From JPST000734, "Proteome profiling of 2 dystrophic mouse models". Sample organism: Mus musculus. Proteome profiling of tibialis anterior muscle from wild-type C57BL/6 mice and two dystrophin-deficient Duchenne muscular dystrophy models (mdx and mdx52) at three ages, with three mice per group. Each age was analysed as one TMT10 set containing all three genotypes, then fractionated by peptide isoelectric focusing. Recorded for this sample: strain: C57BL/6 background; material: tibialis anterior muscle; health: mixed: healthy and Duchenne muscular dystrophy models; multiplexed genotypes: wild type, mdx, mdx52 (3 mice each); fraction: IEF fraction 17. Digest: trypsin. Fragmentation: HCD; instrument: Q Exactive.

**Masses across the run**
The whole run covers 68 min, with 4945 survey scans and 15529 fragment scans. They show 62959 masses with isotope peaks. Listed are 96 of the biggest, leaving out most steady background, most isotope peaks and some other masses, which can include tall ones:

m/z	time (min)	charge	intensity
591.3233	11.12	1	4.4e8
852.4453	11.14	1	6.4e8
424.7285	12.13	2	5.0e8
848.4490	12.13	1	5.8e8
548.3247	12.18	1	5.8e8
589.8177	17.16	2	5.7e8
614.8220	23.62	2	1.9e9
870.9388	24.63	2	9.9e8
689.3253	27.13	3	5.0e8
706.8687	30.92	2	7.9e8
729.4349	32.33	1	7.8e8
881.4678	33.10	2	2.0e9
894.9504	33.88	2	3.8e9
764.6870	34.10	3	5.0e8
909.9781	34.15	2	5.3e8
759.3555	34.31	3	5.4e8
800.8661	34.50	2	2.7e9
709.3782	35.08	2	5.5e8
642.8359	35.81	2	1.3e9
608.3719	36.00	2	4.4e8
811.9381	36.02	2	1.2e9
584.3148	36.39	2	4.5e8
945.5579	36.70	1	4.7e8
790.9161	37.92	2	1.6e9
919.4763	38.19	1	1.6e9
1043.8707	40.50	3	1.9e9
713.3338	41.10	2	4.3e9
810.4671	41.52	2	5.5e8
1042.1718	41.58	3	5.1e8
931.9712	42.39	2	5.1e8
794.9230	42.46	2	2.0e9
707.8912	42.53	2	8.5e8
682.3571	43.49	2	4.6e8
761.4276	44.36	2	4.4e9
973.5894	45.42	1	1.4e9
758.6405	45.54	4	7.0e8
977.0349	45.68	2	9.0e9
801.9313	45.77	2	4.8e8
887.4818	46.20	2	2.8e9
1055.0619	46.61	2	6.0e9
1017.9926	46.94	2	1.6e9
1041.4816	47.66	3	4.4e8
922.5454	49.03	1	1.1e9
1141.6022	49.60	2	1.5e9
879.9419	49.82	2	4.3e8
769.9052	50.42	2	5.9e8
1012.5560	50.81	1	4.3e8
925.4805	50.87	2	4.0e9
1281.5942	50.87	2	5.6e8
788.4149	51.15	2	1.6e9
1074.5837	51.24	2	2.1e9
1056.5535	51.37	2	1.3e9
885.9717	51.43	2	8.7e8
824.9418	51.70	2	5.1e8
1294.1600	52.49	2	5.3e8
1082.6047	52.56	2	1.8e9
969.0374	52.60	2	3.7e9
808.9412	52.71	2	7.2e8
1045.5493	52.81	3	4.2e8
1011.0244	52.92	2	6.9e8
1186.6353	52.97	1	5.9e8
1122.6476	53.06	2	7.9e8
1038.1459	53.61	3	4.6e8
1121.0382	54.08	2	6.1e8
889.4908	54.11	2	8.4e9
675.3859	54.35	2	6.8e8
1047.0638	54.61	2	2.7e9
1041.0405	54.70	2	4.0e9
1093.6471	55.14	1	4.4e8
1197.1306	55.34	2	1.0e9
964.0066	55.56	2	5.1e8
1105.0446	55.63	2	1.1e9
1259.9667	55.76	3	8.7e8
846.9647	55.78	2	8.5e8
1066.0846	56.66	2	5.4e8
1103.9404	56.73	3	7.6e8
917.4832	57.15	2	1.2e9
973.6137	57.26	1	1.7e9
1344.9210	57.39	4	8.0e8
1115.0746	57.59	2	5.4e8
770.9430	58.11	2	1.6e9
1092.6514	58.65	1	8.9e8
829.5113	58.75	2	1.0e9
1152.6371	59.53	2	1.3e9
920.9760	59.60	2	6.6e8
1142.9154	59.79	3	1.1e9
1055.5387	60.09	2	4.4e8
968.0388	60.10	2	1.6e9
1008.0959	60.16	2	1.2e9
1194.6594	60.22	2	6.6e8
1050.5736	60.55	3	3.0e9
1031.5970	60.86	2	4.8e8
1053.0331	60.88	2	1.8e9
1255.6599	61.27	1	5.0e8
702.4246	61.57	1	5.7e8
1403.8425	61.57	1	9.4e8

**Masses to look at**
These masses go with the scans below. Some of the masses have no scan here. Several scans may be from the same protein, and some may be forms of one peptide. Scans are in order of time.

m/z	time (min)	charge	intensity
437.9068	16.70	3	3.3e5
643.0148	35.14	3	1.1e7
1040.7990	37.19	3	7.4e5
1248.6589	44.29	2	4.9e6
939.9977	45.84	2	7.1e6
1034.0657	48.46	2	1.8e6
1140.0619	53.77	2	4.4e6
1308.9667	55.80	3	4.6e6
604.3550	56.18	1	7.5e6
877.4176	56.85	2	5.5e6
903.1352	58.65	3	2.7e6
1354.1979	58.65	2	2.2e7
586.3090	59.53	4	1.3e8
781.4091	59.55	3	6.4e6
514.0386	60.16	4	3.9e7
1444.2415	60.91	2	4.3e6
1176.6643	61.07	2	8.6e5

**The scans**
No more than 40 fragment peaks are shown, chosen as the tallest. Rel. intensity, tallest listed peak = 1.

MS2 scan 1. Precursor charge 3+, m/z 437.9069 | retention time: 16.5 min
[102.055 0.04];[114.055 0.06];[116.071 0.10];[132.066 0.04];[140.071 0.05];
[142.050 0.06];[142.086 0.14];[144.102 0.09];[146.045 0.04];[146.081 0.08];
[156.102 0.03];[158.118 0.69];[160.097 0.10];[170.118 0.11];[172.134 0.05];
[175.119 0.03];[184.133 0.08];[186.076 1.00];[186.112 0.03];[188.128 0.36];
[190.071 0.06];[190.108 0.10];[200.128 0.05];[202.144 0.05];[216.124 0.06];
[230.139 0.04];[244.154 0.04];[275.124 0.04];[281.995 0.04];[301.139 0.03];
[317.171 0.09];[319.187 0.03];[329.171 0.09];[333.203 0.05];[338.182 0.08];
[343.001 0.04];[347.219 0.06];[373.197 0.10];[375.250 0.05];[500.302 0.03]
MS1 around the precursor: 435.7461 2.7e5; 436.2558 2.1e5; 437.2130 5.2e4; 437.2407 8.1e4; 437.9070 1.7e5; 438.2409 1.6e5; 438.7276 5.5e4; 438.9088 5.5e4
Top candidate: no peptide assigned

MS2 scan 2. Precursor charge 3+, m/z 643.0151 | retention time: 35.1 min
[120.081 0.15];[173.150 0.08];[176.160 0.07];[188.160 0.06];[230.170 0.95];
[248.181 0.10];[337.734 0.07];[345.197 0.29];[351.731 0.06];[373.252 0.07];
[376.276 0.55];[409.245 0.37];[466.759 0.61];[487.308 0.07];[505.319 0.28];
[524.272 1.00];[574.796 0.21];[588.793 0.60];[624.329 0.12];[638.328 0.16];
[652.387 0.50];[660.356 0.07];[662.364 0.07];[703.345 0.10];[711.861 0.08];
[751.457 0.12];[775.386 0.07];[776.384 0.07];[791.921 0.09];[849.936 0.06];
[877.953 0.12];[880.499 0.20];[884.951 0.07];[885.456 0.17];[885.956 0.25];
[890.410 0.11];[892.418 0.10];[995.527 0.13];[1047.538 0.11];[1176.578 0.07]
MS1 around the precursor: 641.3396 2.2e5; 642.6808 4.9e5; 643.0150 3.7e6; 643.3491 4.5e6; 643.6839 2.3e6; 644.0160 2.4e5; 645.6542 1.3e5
Top candidate: (+229.16)-DK(+229.16)DDDEVFEK(+229.16)
Match probability: 0.99
Peaks accounted for: 376.276 [y1], 505.319 [y2], 652.387 [y3], 751.457 [y4], 880.499 [y5], 995.527 [y6], 791.921 [y9 2+], 345.197 [b1], 351.731 [b2 2+], 409.245 [b3 2+], 466.759 [b4 2+], 1047.538 [b5], 524.272 [b5 2+], 1176.578 [b6], 588.793 [b6 2+], 638.328 [b7 2+], 711.861 [b8 2+], 776.384 [b9 2+], 487.308 [y2-H2O], 703.345 [b8-NH3 2+], 120.081 [immonium F], 230.170 [cleaved tag]

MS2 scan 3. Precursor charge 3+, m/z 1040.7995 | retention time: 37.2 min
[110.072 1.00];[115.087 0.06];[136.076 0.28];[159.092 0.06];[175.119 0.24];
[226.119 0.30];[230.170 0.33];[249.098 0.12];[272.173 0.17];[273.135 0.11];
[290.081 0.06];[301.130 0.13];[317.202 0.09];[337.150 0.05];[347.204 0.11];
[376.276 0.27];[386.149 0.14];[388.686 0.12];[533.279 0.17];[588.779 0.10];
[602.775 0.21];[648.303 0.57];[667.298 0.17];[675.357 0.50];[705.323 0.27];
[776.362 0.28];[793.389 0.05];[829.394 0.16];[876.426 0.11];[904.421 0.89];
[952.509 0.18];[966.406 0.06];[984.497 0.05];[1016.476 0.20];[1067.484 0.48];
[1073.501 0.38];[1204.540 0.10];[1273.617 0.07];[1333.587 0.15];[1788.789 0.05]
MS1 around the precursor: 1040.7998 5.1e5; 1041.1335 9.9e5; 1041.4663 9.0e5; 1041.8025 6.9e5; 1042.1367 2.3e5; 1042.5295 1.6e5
Top candidate: (+229.16)-SSEDGAQYHEPQC(+57.02)ETVGPEDAAWATR
Match probability: 0.99
Peaks accounted for: 175.119 [y1], 347.204 [y3], 675.357 [y6], 1016.476 [y9], 1073.501 [y10], 1273.617 [y12], 317.202 [b1], 533.279 [b3], 648.303 [b4], 705.323 [b5], 776.362 [b6], 904.421 [b7], 1067.484 [b8], 1204.540 [b9], 602.775 [b9 2+], 1333.587 [b10], 667.298 [b10 2+], 966.406 [b15-NH3 2+], 876.426 [a7], 226.119 [internal-PQ], 273.135 [internal-YH-CO], 290.081 [internal-C(+57.02)E], 301.130 [internal-YH], 386.149 [internal-PQC(+57.02)], 110.072 [immonium H], 136.076 [immonium Y], 159.092 [immonium W], 230.170 [cleaved tag]

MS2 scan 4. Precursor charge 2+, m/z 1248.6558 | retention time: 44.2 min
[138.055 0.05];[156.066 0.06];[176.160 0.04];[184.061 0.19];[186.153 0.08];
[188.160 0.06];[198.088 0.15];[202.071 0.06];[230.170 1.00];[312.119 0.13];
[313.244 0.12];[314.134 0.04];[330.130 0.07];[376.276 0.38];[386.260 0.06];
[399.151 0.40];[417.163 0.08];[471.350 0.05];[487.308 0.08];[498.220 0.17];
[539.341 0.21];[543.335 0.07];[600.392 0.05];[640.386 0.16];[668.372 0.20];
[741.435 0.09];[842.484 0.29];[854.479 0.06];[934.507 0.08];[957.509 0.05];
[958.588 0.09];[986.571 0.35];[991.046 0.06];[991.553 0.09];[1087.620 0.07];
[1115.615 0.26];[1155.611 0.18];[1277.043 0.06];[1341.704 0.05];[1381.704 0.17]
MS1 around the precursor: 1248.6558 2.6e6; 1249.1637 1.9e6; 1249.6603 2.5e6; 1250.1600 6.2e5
Top candidate: (+229.16)-TQSVLK(+100.02)EPEPTDTTTYK(+229.16)
Match probability: 0.90
Peaks accounted for: 376.276 [y1], 539.341 [y2], 640.386 [y3], 741.435 [y4], 842.484 [y5], 957.509 [y6], 1155.611 [y8], 1381.704 [y10], 986.571 [b6], 1115.615 [b7], 1341.704 [b9], 1087.620 [a7], 314.134 [internal-PTD], 230.170 [cleaved tag]

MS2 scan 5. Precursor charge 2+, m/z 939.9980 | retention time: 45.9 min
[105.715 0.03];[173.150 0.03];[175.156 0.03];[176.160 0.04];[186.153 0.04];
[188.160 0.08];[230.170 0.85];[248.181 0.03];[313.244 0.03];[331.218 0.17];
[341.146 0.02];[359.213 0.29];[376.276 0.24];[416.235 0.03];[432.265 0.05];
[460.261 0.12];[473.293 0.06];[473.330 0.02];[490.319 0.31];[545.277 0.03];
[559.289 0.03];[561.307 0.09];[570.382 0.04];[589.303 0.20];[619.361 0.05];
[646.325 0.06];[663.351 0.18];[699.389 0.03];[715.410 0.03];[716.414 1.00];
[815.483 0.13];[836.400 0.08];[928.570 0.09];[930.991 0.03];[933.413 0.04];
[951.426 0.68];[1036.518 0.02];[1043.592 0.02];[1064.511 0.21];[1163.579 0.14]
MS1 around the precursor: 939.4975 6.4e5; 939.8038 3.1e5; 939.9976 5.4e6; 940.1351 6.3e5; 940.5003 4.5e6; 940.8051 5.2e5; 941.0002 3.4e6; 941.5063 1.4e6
Top candidate: (+229.16)-ETEGW(+3.99)DIVPENK(+229.16)
Match probability: 0.90
Peaks accounted for: 376.276 [y1], 490.319 [y2], 619.361 [y3], 716.414 [y4], 815.483 [y5], 928.570 [y6], 1043.592 [y7], 359.213 [b1], 460.261 [b2], 589.303 [b3], 646.325 [b4], 836.400 [b5], 951.426 [b6], 1064.511 [b7], 1163.579 [b8], 473.293 [y2-NH3], 699.389 [y4-NH3], 933.413 [b6-H2O], 331.218 [a1], 432.265 [a2], 561.307 [a3], 1036.518 [a7], 930.991 [p-H2O 2+], 341.146 [internal-PEN], 230.170 [cleaved tag]

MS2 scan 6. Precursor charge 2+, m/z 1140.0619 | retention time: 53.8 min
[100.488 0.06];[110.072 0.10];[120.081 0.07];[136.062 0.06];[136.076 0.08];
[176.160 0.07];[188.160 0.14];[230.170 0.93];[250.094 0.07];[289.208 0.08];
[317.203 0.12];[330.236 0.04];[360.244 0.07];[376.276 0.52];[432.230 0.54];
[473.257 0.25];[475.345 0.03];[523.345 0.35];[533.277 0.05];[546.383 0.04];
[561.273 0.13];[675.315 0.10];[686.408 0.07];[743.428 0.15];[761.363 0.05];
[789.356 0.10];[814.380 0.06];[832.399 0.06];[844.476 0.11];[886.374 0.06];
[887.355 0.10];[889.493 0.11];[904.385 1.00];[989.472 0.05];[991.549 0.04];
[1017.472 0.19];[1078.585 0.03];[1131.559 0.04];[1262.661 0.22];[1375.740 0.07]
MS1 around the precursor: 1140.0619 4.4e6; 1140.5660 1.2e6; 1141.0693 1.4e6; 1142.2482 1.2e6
Top candidate: (+229.16)-SDENNDLPSSFTGYFK(+229.16)
Match probability: 0.99
Peaks accounted for: 376.276 [y1], 523.345 [y2], 686.408 [y3], 743.428 [y4], 844.476 [y5], 991.549 [y6], 1078.585 [y7], 1262.661 [y9], 1375.740 [y10], 317.203 [b1], 432.230 [b2], 561.273 [b3], 675.315 [b4], 789.356 [b5], 904.385 [b6], 1017.472 [b7], 886.374 [b6-H2O], 887.355 [b6-NH3], 289.208 [a1], 533.277 [a3], 761.363 [a5], 989.472 [a7], 1131.559 [p-NH3 2+], 120.081 [immonium F], 136.076 [immonium Y], 230.170 [cleaved tag]

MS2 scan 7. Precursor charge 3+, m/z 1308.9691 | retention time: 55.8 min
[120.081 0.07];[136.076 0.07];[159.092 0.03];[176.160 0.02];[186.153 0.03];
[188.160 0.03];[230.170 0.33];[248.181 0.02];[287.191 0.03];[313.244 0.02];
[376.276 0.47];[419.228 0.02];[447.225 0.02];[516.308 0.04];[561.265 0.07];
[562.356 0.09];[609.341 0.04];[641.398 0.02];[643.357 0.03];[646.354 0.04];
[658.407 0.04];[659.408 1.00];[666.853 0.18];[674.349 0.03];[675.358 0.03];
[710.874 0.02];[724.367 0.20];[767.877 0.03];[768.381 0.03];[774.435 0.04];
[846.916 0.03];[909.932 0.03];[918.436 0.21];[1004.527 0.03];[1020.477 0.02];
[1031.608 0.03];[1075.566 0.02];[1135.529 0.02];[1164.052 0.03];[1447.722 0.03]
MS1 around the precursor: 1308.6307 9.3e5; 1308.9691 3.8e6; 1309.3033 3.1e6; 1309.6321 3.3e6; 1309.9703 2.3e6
Top candidate: (+229.16)-GC(+57.02)NIK(+229.16)GEDDSWDFGTGAGFYVNATEDPWK(+229.16) at M+1
Match probability: 0.98
Peaks accounted for: 376.276 [y1], 562.356 [y2], 659.408 [y3], 774.435 [y4], 1004.527 [y6], 1075.566 [y7], 287.191 [b1], 447.225 [b2], 561.265 [b3], 674.349 [b4], 1031.608 [b5], 516.308 [b5 2+], 609.341 [b7 2+], 666.853 [b8 2+], 1447.722 [b9], 724.367 [b9 2+], 767.877 [b10 2+], 918.436 [b12 2+], 1020.477 [b14 2+], 641.398 [y3-H2O], 419.228 [a2], 646.354 [a4], 120.081 [immonium F], 136.076 [immonium Y], 159.092 [immonium W], 230.170 [cleaved tag], 675.358 [b4 isotope], 768.381 [b10 2+ isotope]

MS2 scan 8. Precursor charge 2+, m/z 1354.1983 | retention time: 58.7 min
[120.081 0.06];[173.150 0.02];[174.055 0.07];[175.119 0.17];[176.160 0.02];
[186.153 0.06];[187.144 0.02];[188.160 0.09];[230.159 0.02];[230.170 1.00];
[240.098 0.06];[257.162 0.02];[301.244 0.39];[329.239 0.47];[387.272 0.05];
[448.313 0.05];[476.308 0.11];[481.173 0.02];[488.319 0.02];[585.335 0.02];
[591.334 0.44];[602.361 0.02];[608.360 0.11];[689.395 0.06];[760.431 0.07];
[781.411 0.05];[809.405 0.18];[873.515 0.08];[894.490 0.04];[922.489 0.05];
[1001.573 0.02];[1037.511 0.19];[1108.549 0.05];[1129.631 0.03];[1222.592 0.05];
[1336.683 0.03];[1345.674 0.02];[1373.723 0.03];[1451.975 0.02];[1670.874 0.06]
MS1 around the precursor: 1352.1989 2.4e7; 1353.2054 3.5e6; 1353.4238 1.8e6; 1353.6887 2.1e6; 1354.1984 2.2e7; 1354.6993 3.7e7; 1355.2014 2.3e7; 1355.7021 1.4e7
Top candidate: (+229.16)-VFDW(+31.99)IDANLNEQQIASNTLVR
Match probability: 0.90
Peaks accounted for: 175.119 [y1], 387.272 [y3], 488.319 [y4], 602.361 [y5], 689.395 [y6], 760.431 [y7], 873.515 [y8], 1001.573 [y9], 1129.631 [y10], 1670.874 [y15], 329.239 [b1], 476.308 [b2], 591.334 [b3], 809.405 [b4], 922.489 [b5], 1037.511 [b6], 1108.549 [b7], 1222.592 [b8], 257.162 [y2-NH3], 585.335 [y5-NH3], 301.244 [a1], 448.313 [a2], 781.411 [a4], 894.490 [a5], 1345.674 [p-NH3 2+], 481.173 [internal-FDW(+31.99)], 120.081 [immonium F], 230.170 [cleaved tag]

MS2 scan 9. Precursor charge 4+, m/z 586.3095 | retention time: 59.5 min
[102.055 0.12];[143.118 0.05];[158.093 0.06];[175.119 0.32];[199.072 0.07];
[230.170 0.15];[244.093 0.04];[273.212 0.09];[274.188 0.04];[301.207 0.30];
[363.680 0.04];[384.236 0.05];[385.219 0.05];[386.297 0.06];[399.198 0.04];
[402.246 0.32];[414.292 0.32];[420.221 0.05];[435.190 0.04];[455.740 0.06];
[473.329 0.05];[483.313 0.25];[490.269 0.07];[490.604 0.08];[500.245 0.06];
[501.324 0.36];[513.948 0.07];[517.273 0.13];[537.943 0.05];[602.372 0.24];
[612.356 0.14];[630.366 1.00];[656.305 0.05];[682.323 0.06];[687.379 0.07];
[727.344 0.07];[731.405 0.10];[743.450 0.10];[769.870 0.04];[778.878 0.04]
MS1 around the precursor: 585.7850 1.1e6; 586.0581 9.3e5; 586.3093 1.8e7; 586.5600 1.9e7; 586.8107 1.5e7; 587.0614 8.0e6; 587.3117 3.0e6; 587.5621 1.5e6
Top candidate: (+229.16)-ALSEIAGITLPYDTLDQVR with a calcium ion in place of two protons (+37.947 Da) (unlocalised)
Match probability: 0.85
Peaks accounted for: 175.119 [y1], 274.188 [y2], 402.246 [y3], 517.273 [y4], 731.405 [y6], 301.207 [b1], 414.292 [b2], 501.324 [b3], 630.366 [b4], 743.450 [b5], 158.093 [y1-NH3], 384.236 [y3-H2O], 385.219 [y3-NH3], 500.245 [y4-NH3], 483.313 [b3-H2O], 612.356 [b4-H2O], 273.212 [a1], 386.297 [a2], 473.329 [a3], 602.372 [a4], 244.093 [internal-DQ], 102.055 [immonium E], 230.170 [cleaved tag]

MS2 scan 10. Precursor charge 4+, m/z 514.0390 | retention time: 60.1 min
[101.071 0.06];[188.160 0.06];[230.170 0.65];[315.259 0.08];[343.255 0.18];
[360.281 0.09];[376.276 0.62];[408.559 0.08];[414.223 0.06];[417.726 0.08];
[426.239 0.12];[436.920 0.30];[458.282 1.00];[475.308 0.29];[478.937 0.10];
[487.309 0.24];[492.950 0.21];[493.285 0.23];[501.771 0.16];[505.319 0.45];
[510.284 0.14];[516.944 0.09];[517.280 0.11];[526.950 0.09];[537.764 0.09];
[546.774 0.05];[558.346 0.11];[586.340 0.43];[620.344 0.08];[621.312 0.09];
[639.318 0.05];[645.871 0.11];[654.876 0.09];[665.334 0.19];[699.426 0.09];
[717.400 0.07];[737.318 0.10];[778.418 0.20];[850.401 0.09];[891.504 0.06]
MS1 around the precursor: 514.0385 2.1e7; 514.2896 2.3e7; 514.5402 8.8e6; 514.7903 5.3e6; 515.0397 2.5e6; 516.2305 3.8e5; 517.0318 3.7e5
Top candidate: unidentified

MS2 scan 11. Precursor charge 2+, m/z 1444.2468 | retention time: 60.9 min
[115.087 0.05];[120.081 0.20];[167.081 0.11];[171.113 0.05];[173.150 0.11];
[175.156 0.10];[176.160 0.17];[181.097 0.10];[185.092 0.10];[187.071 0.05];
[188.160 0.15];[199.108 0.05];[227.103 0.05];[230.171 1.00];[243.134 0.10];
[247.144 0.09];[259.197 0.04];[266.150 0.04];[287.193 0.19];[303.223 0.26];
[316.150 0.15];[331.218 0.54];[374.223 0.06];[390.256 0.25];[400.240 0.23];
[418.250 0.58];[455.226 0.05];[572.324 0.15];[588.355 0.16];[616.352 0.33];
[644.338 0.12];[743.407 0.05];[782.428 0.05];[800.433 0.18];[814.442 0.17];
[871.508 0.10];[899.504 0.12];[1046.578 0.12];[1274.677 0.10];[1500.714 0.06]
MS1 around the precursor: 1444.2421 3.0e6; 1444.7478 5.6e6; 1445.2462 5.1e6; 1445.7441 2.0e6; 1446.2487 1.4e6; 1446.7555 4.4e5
Top candidate: (+229.16)-TSPTPSVFVELGEEELEAVTARPEA
Match probability: 0.99
Peaks accounted for: 316.150 [y3], 644.338 [y6], 743.407 [y7], 814.442 [y8], 1500.714 [y14], 331.218 [b1], 418.250 [b2], 616.352 [b4], 800.433 [b6], 899.504 [b7], 1046.578 [b8], 1274.677 [b10], 455.226 [y4-NH3], 400.240 [b2-H2O], 782.428 [b6-H2O], 303.223 [a1], 390.256 [a2], 588.355 [a4], 871.508 [a7], 167.081 [internal-SP-H2O], 171.113 [internal-LG], 181.097 [internal-PT-H2O], 185.092 [internal-SP], 187.071 [internal-GE], 199.108 [internal-PT], 227.103 [internal-PE], 243.134 [internal-EL], 247.144 [internal-VF], 120.081 [immonium F], 230.171 [cleaved tag]

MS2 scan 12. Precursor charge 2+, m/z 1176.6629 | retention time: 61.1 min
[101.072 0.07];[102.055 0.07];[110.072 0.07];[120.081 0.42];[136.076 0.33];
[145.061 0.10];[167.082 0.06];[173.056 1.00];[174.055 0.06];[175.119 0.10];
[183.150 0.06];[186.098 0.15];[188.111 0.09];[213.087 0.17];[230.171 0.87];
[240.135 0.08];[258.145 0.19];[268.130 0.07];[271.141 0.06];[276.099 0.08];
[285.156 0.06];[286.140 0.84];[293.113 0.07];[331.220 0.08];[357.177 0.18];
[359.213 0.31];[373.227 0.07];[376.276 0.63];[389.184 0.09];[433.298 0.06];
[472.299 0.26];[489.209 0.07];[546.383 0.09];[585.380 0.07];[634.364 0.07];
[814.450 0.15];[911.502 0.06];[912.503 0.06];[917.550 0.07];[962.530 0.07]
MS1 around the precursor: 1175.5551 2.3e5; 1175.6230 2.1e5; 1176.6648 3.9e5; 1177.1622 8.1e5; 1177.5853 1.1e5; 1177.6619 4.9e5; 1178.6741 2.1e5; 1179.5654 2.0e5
Top candidate: (+229.16)-ELLQM(+15.99)DLYALLGIEEK(+229.16)
Match probability: 0.55
Peaks accounted for: 376.276 [y1], 634.364 [y3], 917.550 [y6], 359.213 [b1], 472.299 [b2], 585.380 [b3], 911.502 [b6-CH4SO], 331.220 [a1], 389.184 [internal-LQM(+15.99)], 101.072 [immonium Q], 102.055 [immonium E], 136.076 [immonium Y], 230.171 [cleaved tag], 912.503 [b6-CH4SO isotope]

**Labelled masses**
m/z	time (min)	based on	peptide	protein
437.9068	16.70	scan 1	unlabelled	-
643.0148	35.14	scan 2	(+229.16)-DK(+229.16)DDDEVFEK(+229.16)	Eif4g1
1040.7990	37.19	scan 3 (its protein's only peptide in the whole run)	(+229.16)-SSEDGAQYHEPQC(+57.02)ETVGPEDAAWATR	Phtf2 (rests on one peptide)
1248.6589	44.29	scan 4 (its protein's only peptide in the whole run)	(+229.16)-TQSVLK(+100.02)EPEPTDTTTYK(+229.16)	Ndufv3 (rests on one peptide)
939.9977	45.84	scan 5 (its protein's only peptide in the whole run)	(+229.16)-ETEGW(+3.99)DIVPENK(+229.16)	Dnpep (rests on one peptide)
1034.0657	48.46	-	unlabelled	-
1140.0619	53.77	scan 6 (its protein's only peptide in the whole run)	(+229.16)-SDENNDLPSSFTGYFK(+229.16)	Iigp1 (rests on one peptide)
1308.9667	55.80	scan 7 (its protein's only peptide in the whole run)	(+229.16)-GC(+57.02)NIK(+229.16)GEDDSWDFGTGAGFYVNATEDPWK(+229.16) at M+1	Esd (rests on one peptide)
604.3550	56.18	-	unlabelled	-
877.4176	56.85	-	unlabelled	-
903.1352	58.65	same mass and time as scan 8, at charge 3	(+229.16)-VFDW(+31.99)IDANLNEQQIASNTLVR	Eif4g1
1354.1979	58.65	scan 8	(+229.16)-VFDW(+31.99)IDANLNEQQIASNTLVR	Eif4g1
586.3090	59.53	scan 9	(+229.16)-ALSEIAGITLPYDTLDQVR, carrying a calcium ion in place of two protons (+37.947 Da) at an undetermined site	Ndufs1
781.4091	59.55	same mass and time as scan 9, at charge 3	(+229.16)-ALSEIAGITLPYDTLDQVR, carrying a calcium ion in place of two protons (+37.947 Da) at an undetermined site	Ndufs1
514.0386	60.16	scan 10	unlabelled	-
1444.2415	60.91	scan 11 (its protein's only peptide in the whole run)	(+229.16)-TSPTPSVFVELGEEELEAVTARPEA	Bcl2l13 (rests on one peptide)
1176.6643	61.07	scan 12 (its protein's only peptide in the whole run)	(+229.16)-ELLQM(+15.99)DLYALLGIEEK(+229.16) (uncertain)	Dnajc17, if the peptide is right (rests on one peptide)

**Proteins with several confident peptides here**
- Scans 2 and 8: 2 peptides of Eukaryotic translation initiation factor 4 gamma 1 (Eif4g1, Q6NZJ6). These scans cover residues 858-867 and 1460-1480 of its 1600 residues.